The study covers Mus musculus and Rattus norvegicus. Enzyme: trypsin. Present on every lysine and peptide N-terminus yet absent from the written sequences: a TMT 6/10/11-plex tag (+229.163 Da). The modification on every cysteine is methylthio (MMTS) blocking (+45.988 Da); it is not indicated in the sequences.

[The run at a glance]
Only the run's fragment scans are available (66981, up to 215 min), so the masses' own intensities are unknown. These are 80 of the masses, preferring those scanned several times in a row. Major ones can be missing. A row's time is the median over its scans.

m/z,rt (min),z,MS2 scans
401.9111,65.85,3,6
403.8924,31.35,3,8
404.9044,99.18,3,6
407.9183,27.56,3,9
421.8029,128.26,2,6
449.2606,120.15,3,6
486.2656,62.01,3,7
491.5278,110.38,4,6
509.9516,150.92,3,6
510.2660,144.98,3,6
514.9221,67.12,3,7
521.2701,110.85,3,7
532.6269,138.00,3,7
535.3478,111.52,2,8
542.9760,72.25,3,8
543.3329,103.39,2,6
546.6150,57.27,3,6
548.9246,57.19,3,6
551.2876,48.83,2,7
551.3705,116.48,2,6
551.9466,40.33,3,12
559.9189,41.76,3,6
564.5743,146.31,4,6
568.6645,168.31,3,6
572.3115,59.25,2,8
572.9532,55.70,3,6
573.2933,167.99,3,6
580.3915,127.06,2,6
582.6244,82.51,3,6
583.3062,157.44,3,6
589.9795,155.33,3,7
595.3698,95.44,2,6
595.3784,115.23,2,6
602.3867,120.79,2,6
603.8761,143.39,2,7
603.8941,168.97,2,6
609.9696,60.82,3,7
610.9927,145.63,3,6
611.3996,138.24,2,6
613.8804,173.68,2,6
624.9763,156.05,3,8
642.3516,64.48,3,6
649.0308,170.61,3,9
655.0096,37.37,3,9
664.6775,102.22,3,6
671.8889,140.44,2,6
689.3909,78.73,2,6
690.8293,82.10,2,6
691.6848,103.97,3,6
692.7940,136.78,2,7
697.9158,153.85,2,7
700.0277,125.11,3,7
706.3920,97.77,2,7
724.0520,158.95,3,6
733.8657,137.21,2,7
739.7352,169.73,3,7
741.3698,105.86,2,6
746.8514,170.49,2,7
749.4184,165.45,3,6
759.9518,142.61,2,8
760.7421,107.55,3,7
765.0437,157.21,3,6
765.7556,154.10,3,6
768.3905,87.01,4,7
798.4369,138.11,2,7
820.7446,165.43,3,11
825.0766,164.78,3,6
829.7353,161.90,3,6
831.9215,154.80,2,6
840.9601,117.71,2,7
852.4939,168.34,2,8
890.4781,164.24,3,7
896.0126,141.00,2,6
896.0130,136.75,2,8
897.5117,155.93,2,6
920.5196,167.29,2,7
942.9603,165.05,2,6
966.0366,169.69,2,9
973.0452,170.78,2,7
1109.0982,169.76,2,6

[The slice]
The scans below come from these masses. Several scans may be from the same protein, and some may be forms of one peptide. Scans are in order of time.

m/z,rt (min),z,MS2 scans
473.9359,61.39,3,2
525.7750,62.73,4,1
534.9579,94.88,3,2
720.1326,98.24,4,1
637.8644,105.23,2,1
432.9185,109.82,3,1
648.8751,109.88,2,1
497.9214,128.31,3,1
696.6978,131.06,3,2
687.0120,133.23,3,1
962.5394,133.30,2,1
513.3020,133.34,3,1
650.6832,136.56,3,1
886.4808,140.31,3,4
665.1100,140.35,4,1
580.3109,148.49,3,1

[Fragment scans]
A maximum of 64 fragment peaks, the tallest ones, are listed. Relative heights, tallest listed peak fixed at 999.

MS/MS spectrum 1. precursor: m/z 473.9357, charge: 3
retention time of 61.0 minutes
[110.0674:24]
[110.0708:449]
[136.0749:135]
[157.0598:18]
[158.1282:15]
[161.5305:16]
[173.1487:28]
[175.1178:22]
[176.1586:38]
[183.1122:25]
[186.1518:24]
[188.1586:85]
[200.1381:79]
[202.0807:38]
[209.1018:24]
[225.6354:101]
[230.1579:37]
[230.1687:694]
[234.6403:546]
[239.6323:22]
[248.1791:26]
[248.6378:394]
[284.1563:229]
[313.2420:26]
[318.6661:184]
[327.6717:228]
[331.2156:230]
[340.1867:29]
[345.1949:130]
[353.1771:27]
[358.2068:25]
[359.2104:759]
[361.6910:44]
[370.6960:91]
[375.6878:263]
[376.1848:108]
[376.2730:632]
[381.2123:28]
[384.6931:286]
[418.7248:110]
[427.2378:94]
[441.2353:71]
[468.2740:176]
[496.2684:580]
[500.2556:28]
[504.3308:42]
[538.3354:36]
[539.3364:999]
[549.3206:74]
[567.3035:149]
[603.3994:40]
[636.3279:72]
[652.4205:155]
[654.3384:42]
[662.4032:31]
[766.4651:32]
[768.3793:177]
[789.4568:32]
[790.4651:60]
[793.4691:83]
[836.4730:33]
Peak identities:
376.2730,y(1) +K
539.3364,y(2) +Y
652.4205,y(3) +I
766.4651,y(4) +N
359.2104,b(1) +E
496.2684,b(2) +H
248.6378,b(2)++
567.3035,b(3) +A
284.1563,b(3)++
654.3384,b(4) +S
327.6717,b(4)++
768.3793,b(5) +N
384.6931,b(5)++
441.2353,b(6)++ +I
836.4730,y(5)-NH3
239.6323,b(2)-H2O++
636.3279,b(4)-H2O
318.6661,b(4)-H2O++
375.6878,b(5)-H2O++
331.2156,a(1)
468.2740,a(2)
202.0807,int. SN
209.1018,int. HA
110.0708,H immonium
136.0749,Y immonium
230.1687,whole tag
What it could be:
- EHASNIYK	99%

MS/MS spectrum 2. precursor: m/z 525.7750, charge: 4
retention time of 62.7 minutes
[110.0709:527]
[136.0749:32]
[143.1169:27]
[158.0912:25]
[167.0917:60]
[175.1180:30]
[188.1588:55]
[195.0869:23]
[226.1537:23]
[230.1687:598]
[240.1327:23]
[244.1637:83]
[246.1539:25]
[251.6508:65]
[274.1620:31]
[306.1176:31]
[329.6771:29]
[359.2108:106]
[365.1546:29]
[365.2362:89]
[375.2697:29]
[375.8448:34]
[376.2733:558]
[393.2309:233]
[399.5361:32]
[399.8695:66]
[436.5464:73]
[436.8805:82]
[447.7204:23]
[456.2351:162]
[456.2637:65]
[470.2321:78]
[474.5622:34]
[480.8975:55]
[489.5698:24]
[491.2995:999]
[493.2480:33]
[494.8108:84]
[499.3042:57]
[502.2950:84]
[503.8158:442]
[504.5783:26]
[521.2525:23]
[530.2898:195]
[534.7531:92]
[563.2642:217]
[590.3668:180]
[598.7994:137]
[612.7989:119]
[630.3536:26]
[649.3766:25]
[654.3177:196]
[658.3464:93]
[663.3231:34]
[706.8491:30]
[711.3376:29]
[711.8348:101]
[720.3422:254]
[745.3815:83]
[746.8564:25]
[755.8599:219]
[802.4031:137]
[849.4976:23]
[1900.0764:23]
Peak identities:
376.2733,y(1) +K
491.2995,y(2) +D
246.1539,y(2)++
590.3668,y(3) +V
393.2309,b(1) +Y
530.2898,b(2) +H
658.3464,b(3) +Q
329.6771,b(3)++
745.3815,b(4) +S
802.4031,b(5) +G
470.2321,b(6)++ +H
534.7531,b(7)++ +E
563.2642,b(8)++ +G
375.8448,b(8)+++
612.7989,b(9)++ +V
663.3231,b(10)++ +T
720.3422,b(11)++ +N
755.8599,b(12)++ +A
654.3177,b(10)-H2O++
711.3376,b(11)-H2O++
711.8348,b(11)-NH3++
746.8564,b(12)-H2O++
365.2362,a(1)
502.2950,a(2)
630.3536,a(3)
167.0917,int. GH-CO
195.0869,int. GH
110.0709,H immonium
136.0749,Y immonium
230.1687,whole tag
What it could be:
- YHQSGHEGVTNAVDK	99%

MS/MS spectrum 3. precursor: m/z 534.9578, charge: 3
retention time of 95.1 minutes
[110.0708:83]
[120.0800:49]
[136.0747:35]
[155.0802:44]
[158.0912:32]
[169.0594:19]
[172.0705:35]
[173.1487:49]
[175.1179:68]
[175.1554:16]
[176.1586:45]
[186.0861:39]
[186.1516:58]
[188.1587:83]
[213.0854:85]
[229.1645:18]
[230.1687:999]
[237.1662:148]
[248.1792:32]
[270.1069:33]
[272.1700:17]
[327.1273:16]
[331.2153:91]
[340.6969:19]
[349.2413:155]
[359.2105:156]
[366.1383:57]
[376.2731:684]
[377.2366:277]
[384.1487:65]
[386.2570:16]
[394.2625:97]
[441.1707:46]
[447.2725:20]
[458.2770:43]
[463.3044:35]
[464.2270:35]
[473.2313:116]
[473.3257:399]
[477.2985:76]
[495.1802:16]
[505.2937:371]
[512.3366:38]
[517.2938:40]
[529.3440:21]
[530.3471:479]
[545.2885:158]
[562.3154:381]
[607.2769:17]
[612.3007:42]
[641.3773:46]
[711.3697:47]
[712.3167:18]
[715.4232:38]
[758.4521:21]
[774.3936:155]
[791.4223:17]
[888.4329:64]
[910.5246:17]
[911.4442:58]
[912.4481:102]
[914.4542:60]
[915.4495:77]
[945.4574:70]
Peak identities:
376.2731,y(1) +K
473.3257,y(2) +P
237.1662,y(2)++
530.3471,y(3) +G
715.4232,y(5) +GQ
377.2366,b(1) +F
505.2937,b(2) +Q
562.3154,b(3) +G
774.3936,b(5) +PD
888.4329,b(6) +N
945.4574,b(7) +G
512.3366,y(3)-H2O
641.3773,y(4)-NH3
545.2885,b(3)-NH3
349.2413,a(1)
477.2985,a(2)
155.0802,int. GP
158.0912,int. QG-CO
172.0705,int. NG
186.0861,int. QG
213.0854,int. PD
270.1069,int. GPD
327.1273,int. PDN
384.1487,int. GPDN
120.0800,F immonium
230.1687,whole tag
What it could be:
- FQGPDNGQGPK	99%

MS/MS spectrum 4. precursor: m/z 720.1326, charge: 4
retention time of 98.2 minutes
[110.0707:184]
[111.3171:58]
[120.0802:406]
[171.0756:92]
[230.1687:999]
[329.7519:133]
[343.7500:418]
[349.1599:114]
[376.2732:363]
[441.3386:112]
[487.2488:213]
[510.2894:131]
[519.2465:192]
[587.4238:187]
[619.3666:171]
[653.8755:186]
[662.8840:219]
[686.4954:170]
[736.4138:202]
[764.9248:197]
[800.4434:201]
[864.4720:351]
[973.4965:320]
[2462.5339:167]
Peak identities:
519.2465,y(8)++
587.4238,b(1) +K
686.4954,b(2) +V
343.7500,b(2)++
619.3666,b(7)++
662.8840,b(8)++ +S
736.4138,b(9)++ +F
764.9248,b(10)++ +G
800.4434,b(11)++ +A
864.4720,b(12)++ +Q
973.4965,y(8)-CH4SO
487.2488,y(8)-CH4SO++
653.8755,b(8)-H2O++
110.0707,H immonium
120.0802,F immonium
230.1687,whole tag
What it could be:
- KVPPQNDSFGAQLPPM(+15.99)HQQQR	90%

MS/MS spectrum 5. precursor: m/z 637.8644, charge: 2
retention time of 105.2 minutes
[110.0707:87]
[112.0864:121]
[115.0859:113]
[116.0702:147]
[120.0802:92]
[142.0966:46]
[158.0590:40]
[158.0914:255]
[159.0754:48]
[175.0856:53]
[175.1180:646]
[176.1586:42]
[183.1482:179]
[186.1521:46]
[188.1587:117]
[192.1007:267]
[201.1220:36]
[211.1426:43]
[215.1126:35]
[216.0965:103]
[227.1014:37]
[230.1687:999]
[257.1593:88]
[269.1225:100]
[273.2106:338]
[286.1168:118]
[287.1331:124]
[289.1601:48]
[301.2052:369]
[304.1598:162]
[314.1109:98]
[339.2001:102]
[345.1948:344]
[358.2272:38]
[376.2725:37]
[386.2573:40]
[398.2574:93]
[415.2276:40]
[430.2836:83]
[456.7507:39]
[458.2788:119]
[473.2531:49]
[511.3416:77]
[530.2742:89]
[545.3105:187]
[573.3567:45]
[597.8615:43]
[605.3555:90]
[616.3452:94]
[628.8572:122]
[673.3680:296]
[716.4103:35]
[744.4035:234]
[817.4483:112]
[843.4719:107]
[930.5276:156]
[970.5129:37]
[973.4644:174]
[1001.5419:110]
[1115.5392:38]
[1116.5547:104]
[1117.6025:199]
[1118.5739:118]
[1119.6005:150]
Peak identities:
175.1180,y(1) +R
817.4483,y(9)
930.5276,y(10) +L
345.1948,b(1) +D
458.2788,b(2) +L
545.3105,b(3) +S
616.3452,b(4) +A
673.3680,b(5) +G
744.4035,b(6) +A
843.4719,b(7) +V
1001.5419,b(9) +SA
158.0914,y(1)-NH3
257.1593,y(2)-NH3
415.2276,y(4)-NH3
430.2836,a(2)
716.4103,a(6)
628.8572,precursor-H2O++
216.0965,int. SAG
287.1331,int. SAGA
112.0864,R-NH3 immonium
230.1687,whole tag
What it could be:
- DLSAGAVSAVR	99%

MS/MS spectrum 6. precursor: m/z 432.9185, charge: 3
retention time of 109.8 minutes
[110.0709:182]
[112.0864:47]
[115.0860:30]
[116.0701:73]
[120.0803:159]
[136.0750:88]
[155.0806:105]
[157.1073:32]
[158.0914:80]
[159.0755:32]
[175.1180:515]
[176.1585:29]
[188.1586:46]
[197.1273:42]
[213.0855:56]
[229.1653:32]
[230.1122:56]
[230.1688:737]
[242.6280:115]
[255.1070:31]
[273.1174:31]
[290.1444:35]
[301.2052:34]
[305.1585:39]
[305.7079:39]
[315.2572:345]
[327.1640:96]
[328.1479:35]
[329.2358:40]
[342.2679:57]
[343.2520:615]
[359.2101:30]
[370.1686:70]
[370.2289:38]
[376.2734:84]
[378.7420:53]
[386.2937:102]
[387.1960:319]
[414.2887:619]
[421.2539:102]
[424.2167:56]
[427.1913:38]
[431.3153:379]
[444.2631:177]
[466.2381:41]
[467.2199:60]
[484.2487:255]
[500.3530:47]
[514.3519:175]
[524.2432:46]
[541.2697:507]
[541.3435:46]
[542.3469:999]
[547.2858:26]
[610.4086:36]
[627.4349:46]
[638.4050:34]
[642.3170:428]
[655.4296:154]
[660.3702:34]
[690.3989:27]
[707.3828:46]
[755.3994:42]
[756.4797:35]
Peak identities:
175.1180,y(1) +R
290.1444,y(2) +D
387.1960,y(3) +P
484.2487,y(4) +P
242.6280,y(4)++
541.2697,y(5) +G
642.3170,y(6) +T
755.3994,y(7) +I
343.2520,b(1) +I
414.2887,b(2) +A
542.3469,b(3) +Q
655.4296,b(4) +I
756.4797,b(5) +T
157.1073,y(1)-H2O
158.0914,y(1)-NH3
273.1174,y(2)-NH3
370.1686,y(3)-NH3
466.2381,y(4)-H2O
467.2199,y(4)-NH3
524.2432,y(5)-NH3
638.4050,b(4)-NH3
315.2572,a(1)
386.2937,a(2)
514.3519,a(3)
627.4349,a(4)
155.0806,int. GP
159.0755,int. TG
213.0855,int. PD
112.0864,R-NH3 immonium
230.1688,whole tag
What it could be:
- IAQITGPPDR	99%

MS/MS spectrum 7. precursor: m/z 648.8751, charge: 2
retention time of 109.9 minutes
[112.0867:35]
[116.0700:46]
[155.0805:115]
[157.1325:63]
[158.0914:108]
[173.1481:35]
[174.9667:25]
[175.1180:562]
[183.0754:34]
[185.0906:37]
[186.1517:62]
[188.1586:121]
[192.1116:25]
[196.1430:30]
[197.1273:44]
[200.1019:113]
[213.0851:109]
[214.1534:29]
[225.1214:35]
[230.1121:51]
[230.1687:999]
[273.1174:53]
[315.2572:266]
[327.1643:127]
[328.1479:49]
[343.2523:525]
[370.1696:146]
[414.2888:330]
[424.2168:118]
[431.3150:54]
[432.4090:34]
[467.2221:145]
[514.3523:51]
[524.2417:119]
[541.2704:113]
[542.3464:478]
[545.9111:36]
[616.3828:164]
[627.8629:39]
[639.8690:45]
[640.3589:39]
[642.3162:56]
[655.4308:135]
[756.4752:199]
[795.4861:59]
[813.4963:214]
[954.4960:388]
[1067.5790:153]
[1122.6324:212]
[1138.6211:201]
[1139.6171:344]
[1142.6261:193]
Same neutral mass as scan 6, at another charge and at about the same time. Recurring here: that scan's b(1), b(2), b(3), b(4), b(5), y(1), y(5) and y(6).
Peak identities:
175.1180,y(1) +R
541.2704,y(5)
642.3162,y(6) +T
954.4960,y(9) +AQI
343.2523,b(1) +I
414.2888,b(2) +A
542.3464,b(3) +Q
655.4308,b(4) +I
756.4752,b(5) +T
813.4963,b(6) +G
1122.6324,b(9) +PPD
158.0914,y(1)-NH3
273.1174,y(2)-NH3
370.1696,y(3)-NH3
467.2221,y(4)-NH3
524.2417,y(5)-NH3
795.4861,b(6)-H2O
315.2572,a(1)
514.3523,a(3)
639.8690,precursor-H2O++
640.3589,precursor-NH3++
155.0805,int. GP
185.0906,int. PD-CO
200.1019,int. AQ
213.0851,int. PD
112.0867,R-NH3 immonium
230.1687,whole tag
What it could be:
- IAQITGPPDR	99%

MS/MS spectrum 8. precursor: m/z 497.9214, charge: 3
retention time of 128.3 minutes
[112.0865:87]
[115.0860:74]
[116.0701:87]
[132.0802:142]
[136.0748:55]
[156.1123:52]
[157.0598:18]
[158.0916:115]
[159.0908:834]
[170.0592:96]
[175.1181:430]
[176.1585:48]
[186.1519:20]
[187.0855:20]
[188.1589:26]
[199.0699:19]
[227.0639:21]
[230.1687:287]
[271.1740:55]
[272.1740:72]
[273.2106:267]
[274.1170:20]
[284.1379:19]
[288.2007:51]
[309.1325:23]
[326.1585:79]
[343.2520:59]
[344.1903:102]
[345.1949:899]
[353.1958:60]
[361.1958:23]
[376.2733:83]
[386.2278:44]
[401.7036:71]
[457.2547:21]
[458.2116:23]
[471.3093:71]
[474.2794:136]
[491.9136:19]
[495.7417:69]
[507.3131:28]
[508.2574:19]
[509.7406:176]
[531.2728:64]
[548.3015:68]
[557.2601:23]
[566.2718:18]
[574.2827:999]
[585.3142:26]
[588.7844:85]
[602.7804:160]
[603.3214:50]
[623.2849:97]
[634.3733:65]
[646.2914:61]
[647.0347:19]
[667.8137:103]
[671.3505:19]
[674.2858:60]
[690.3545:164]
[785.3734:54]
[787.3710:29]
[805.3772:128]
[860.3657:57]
Peak identities:
175.1181,y(1) +R
288.2007,y(2) +I
474.2794,y(3) +W
603.3214,y(4) +E
690.3545,y(5) +S
805.3772,y(6) +D
574.2827,y(8)++ +WR
345.1949,b(1) +D
531.2728,b(2) +W
344.1903,b(3)++ +R
401.7036,b(4)++ +D
509.7406,b(6)++ +SE
602.7804,b(7)++ +W
158.0916,y(1)-NH3
271.1740,y(2)-NH3
457.2547,y(3)-NH3
585.3142,y(4)-H2O
787.3710,y(6)-H2O
785.3734,b(4)-NH3
491.9136,precursor-H2O+++
458.2116,int. WRD
112.0865,R-NH3 immonium
159.0908,W immonium
230.1687,whole tag
What it could be:
- DWRDSEWIR	99%

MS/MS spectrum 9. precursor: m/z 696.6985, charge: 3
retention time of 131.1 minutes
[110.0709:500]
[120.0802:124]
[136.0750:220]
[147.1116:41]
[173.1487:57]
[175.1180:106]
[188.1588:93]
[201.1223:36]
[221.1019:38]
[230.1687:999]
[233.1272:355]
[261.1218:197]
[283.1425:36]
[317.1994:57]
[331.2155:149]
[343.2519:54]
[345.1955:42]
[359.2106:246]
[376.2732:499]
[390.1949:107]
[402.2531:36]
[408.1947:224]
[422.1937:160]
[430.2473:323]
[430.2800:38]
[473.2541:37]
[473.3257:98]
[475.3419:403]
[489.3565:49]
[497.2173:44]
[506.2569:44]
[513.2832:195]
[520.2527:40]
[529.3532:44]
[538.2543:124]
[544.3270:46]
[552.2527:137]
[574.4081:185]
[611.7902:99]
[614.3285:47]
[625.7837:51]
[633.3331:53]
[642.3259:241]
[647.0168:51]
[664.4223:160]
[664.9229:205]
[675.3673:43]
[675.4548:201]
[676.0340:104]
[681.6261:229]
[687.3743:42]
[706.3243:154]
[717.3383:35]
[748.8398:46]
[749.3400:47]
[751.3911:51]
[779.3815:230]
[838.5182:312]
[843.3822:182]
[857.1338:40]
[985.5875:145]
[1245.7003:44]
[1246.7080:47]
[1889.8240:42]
Peak identities:
376.2732,y(1) +K
475.3419,y(2) +V
574.4081,y(3) +V
675.4548,y(4) +T
838.5182,y(5) +Y
985.5875,y(6) +F
1245.7003,y(8) +PY
359.2106,b(1) +E
430.2473,b(2) +A
706.3243,b(4) +M(+15.99)E
843.3822,b(5) +H
422.1937,b(5)++
552.2527,b(7)++ +PY
625.7837,b(8)++ +F
513.2832,b(3)-CH4SO
642.3259,b(4)-CH4SO
779.3815,b(5)-CH4SO
748.8398,b(10)-H2O++
331.2155,a(1)
402.2531,a(2)
675.3673,precursor-CH4SO+++
201.1223,int. TV
233.1272,int. PY-CO
261.1218,int. PY
110.0709,H immonium
120.0802,F immonium
136.0750,Y immonium
230.1687,whole tag
749.3400,b(10)-H2O++ 13C
1246.7080,y(8) 13C
What it could be:
- EAM(+15.99)EHPYFYTVVK	99%

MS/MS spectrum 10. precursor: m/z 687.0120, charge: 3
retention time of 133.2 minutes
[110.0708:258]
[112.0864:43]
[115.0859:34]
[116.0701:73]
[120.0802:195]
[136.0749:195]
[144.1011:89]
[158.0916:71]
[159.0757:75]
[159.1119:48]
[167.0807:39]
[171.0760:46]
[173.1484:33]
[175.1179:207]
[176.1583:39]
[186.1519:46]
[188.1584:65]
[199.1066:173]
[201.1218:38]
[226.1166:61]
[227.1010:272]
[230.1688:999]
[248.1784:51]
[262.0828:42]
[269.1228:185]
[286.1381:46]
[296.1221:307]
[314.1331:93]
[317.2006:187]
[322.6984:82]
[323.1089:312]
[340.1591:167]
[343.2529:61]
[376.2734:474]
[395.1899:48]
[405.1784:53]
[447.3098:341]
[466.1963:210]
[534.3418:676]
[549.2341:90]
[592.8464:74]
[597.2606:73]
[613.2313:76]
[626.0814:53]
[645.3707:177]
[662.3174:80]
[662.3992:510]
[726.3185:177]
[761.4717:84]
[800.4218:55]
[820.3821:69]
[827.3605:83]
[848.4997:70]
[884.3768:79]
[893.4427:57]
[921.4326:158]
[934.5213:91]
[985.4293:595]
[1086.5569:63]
Peak identities:
376.2734,y(1) +K
447.3098,y(2) +A
534.3418,y(3) +S
662.3992,y(4) +Q
761.4717,y(5) +V
848.4997,y(6) +S
317.2006,b(1) +S
466.1963,b(2) +C
613.2313,b(3) +M(+15.99)
726.3185,b(4) +L
827.3605,b(5) +T
884.3768,b(6) +G
985.4293,b(7) +T
645.3707,y(4)-NH3
322.6984,y(4)-H2O++
549.2341,b(3)-CH4SO
662.3174,b(4)-CH4SO
820.3821,b(6)-CH4SO
921.4326,b(7)-CH4SO
159.0757,int. TG
199.1066,int. TP
227.1010,int. PE
296.1221,int. PES-H2O
314.1331,int. PES
230.1688,whole tag
What it could be:
- SCM(+15.99)LTGTPESVQSAK	99%

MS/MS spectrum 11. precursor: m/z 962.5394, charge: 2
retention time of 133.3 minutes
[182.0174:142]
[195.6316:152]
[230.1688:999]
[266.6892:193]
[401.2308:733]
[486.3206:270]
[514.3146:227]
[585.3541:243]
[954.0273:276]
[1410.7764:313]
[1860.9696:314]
Peak identities:
1410.7764,y(12)
401.2308,b(2) +GN
514.3146,b(3) +L
585.3541,b(4) +A
486.3206,a(3)
954.0273,precursor-NH3++
230.1688,whole tag
What it could be:
- GNLAYATSTGGIVNK	50%

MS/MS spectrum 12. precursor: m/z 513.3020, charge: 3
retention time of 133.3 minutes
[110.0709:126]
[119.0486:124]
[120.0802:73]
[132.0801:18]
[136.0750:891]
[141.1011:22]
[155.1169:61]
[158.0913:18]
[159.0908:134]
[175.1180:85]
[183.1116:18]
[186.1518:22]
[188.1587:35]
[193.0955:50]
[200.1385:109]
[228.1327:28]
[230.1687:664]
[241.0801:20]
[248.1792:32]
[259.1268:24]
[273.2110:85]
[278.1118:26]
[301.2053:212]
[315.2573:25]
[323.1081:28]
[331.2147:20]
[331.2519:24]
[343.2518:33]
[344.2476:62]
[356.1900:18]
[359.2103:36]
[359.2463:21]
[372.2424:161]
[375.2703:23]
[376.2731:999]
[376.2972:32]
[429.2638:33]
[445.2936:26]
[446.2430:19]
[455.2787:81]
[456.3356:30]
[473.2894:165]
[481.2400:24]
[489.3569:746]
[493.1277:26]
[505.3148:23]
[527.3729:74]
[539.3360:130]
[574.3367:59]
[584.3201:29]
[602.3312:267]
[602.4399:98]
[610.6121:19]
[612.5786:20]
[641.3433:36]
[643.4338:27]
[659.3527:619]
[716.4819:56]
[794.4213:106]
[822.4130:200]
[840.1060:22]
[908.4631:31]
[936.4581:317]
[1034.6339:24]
Peak identities:
376.2731,y(1) +K
489.3569,y(2) +L
602.4399,y(3) +I
716.4819,y(4) +N
301.2053,b(1) +A
372.2424,b(2) +A
473.2894,b(3) +T
602.3312,b(4) +E
659.3527,b(5) +G
822.4130,b(6) +Y
936.4581,b(7) +N
359.2463,y(1)-NH3
455.2787,b(3)-H2O
584.3201,b(4)-H2O
641.3433,b(5)-H2O
273.2110,a(1)
344.2476,a(2)
445.2936,a(3)
574.3367,a(4)
794.4213,a(6)
908.4631,a(7)
200.1385,int. NI-CO
228.1327,int. NI
278.1118,int. YN
136.0750,Y immonium
230.1687,whole tag
What it could be:
- AATEGYNILK	99%

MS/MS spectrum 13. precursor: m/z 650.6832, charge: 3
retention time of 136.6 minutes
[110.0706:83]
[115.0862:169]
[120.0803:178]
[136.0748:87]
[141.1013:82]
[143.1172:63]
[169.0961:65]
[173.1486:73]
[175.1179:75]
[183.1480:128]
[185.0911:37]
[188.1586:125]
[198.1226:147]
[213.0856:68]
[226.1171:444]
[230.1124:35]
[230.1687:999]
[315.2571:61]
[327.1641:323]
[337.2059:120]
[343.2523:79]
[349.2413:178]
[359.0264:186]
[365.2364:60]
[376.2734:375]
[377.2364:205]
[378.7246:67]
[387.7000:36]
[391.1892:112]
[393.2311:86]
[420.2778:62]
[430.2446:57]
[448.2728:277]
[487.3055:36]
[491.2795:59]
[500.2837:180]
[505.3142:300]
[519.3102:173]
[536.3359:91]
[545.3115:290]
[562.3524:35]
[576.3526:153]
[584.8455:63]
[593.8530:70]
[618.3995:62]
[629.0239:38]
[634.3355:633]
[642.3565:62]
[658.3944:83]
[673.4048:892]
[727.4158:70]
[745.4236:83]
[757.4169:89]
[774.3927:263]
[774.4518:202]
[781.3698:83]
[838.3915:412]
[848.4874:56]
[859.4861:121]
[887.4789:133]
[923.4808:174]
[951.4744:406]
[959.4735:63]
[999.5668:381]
Peak identities:
376.2734,y(1) +K
505.3142,y(2) +E
576.3526,y(3) +A
673.4048,y(4) +P
337.2059,y(4)++
774.4518,y(5) +T
999.5668,y(7) +PQ
500.2837,y(7)++
377.2364,b(1) +F
448.2728,b(2) +A
519.3102,b(3) +A
634.3355,b(4) +D
781.3698,b(5) +M(+15.99)
838.3915,b(6) +G
951.4744,b(7) +I
487.3055,y(2)-H2O
378.7246,y(5)-H2O++
491.2795,y(7)-H2O++
774.3927,b(6)-CH4SO
887.4789,b(7)-CH4SO
349.2413,a(1)
420.2778,a(2)
923.4808,a(7)
141.1013,int. PA-CO
169.0961,int. PA
198.1226,int. PQ-CO
226.1171,int. PQ
230.1124,int. QT
327.1641,int. PQT
120.0803,F immonium
230.1687,whole tag
What it could be:
- FAADM(+15.99)GIPQTPAEK	99%

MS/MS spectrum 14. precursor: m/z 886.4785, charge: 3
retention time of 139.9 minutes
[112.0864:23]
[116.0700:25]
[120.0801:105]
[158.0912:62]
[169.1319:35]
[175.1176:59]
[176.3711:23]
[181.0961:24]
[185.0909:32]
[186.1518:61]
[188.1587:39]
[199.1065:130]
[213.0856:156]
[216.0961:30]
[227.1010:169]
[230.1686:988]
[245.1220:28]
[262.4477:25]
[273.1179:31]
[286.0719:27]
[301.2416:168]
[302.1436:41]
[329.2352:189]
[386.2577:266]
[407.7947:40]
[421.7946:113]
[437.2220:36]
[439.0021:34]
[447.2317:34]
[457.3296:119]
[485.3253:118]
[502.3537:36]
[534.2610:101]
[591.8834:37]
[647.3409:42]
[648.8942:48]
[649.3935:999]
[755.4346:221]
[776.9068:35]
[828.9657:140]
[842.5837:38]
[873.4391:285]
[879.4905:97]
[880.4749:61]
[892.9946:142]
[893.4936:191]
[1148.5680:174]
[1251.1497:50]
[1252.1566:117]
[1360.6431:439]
Peak identities:
175.1176,y(1) +R
447.2317,y(5)
534.2610,y(6) +S
647.3409,y(7) +L
873.4391,y(9) +PE
437.2220,y(9)++
1148.5680,y(11) +FQ
1360.6431,y(13) +PD
329.2352,b(1) +V
386.2577,b(2) +G
485.3253,b(3) +V
842.5837,b(4) +K
421.7946,b(4)++
591.8834,b(8)++
649.3935,b(9)++ +D
755.4346,b(11)++ +PD
828.9657,b(12)++ +F
892.9946,b(13)++ +Q
158.0912,y(1)-NH3
245.1220,y(2)-NH3
302.1436,y(3)-NH3
301.2416,a(1)
457.3296,a(3)
880.4749,precursor-H2O+++
185.0909,int. DP-CO
199.1065,int. PE-CO
213.0856,int. DP
216.0961,int. SGA
227.1010,int. PE
273.1179,int. SGAG
112.0864,R-NH3 immonium
120.0801,F immonium
230.1686,whole tag
893.4936,b(13)++ 13C
What it could be:
- VGVKPVGSDPDFQPELSGAGSR	99%

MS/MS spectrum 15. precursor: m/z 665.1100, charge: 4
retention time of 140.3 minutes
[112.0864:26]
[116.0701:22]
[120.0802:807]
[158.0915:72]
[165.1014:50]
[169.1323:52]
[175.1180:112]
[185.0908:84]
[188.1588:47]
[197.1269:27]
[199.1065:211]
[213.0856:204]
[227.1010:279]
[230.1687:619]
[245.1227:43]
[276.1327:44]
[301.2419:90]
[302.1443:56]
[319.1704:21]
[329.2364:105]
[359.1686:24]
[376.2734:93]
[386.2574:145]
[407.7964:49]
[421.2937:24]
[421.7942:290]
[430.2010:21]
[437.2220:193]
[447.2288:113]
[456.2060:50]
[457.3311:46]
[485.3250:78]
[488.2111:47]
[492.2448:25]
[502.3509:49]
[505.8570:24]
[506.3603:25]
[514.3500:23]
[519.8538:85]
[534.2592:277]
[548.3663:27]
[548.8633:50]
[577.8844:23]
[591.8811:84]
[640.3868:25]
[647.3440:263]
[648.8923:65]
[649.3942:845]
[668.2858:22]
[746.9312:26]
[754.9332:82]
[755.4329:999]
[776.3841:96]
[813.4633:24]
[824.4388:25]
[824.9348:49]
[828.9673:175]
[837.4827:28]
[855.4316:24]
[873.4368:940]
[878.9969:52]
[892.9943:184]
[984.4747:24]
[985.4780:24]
The same neutral mass as scan 14, in a different charge state and at about the same time. Recurring here: scan 14's b(12)++, b(13)++, y(1), y(5), y(6), y(7), y(9) and y(9)++.
Peak identities:
175.1180,y(1) +R
319.1704,y(3) +GS
447.2288,y(5) +GA
534.2592,y(6) +S
647.3440,y(7) +L
776.3841,y(8) +E
873.4368,y(9) +P
437.2220,y(9)++
329.2364,b(1) +V
386.2574,b(2) +G
485.3250,b(3) +V
421.7942,b(4)++ +K
519.8538,b(6)++ +PV
548.3663,b(7)++ +G
591.8811,b(8)++ +S
649.3942,b(9)++ +D
755.4329,b(11)++ +PD
828.9673,b(12)++ +F
892.9943,b(13)++ +Q
158.0915,y(1)-NH3
245.1227,y(2)-NH3
302.1443,y(3)-NH3
430.2010,y(5)-NH3
855.4316,y(9)-H2O
984.4747,y(10)-NH3
492.2448,y(10)-H2O++
640.3868,b(9)-H2O++
301.2419,a(1)
457.3311,a(3)
169.1323,int. PV-CO
185.0908,int. DP-CO
197.1269,int. PV
199.1065,int. PE-CO
213.0856,int. DP
227.1010,int. PE
276.1327,int. FQ
456.2060,int. PVGSD
488.2111,int. PDFQ
514.3500,int. GVK
112.0864,R-NH3 immonium
120.0802,F immonium
230.1687,whole tag
985.4780,y(10)-NH3 13C
What it could be:
- VGVKPVGSDPDFQPELSGAGSR	99%

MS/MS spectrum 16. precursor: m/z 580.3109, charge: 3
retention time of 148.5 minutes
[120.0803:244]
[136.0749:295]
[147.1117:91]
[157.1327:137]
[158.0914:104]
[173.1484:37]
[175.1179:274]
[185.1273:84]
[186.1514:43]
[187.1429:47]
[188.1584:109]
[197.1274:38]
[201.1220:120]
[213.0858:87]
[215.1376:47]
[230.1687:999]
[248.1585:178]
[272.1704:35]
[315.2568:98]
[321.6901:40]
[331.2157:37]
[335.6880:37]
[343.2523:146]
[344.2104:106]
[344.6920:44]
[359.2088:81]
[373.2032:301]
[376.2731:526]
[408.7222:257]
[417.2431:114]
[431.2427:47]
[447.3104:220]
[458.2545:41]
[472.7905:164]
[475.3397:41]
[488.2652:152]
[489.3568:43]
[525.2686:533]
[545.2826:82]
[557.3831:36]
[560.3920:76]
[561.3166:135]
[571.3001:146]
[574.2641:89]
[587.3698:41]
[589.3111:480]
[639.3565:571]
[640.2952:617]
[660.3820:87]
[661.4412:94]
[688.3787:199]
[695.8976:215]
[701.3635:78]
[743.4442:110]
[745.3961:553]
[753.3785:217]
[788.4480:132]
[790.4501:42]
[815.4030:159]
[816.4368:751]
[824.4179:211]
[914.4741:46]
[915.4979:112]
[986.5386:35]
Peak identities:
376.2731,y(1) +K
525.2686,y(2) +C
640.2952,y(3) +D
753.3785,y(4) +L
824.4179,y(5) +A
344.2104,b(1) +N
431.2427,b(2) +S
488.2652,b(3) +G
589.3111,b(4) +T
688.3787,b(5) +V
745.3961,b(6) +G
816.4368,b(7) +A
915.4979,b(8) +V
986.5386,b(9) +A
571.3001,b(4)-H2O
561.3166,a(4)
660.3820,a(5)
157.1327,int. AL-CO
185.1273,int. AL
201.1220,int. TV
230.1687,whole tag
What it could be:
- NSGTVGAVALDCK	99%

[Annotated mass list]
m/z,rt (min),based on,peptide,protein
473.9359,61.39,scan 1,EHASNIYK,Cd151
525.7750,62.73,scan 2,YHQSGHEGVTNAVDK,Cd151
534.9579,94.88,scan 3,FQGPDNGQGPK,Txnl1
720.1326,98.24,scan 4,KVPPQNDSFGAQLPPM(+15.99)HQQQR,Fubp1
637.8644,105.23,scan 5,DLSAGAVSAVR,Asrgl1
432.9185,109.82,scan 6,IAQITGPPDR,Fubp1
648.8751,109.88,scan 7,IAQITGPPDR,Fubp1
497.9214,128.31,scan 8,DWRDSEWIR,Cd151
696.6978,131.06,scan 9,EAM(+15.99)EHPYFYTVVK,Csnk2a1
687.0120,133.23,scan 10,SCM(+15.99)LTGTPESVQSAK,Fubp1
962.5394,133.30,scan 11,GNLAYATSTGGIVNK (uncertain),"Asrgl1, if the peptide is right"
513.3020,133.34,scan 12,AATEGYNILK,Asrgl1
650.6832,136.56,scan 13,FAADM(+15.99)GIPQTPAEK,Asrgl1
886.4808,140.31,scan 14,VGVKPVGSDPDFQPELSGAGSR,Txnl1
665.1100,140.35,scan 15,VGVKPVGSDPDFQPELSGAGSR,Txnl1
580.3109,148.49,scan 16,NSGTVGAVALDCK,Asrgl1

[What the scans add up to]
- Scans 1, 2 and 8: 3 peptides of CD151 antigen (Cd151, Q9QZA6, Rattus norvegicus). These scans cover residues 134-148, 163-171 and 196-203 of its 253 residues.
- Scans 3, 14 and 15: 2 peptides of Thioredoxin-like protein 1 (Txnl1, Q920J4, Rattus norvegicus). These scans cover residues 2-23 and 182-192 of its 289 residues.
- Scans 4, 6, 7 and 10: 3 peptides of Far upstream element-binding protein 1 (Fubp1, Q32PX7, Rattus norvegicus). These scans cover residues 73-93, 142-156 and 317-326 of its 639 residues.
- Scans 5, 12, 13 and 16: 4 peptides of Isoaspartyl peptidase/L-asparaginase (Asrgl1, Q8VI04, Rattus norvegicus). These scans cover residues 53-62, 109-119, 148-161 and 188-200 of its 333 residues. Scan 11 may belong here too.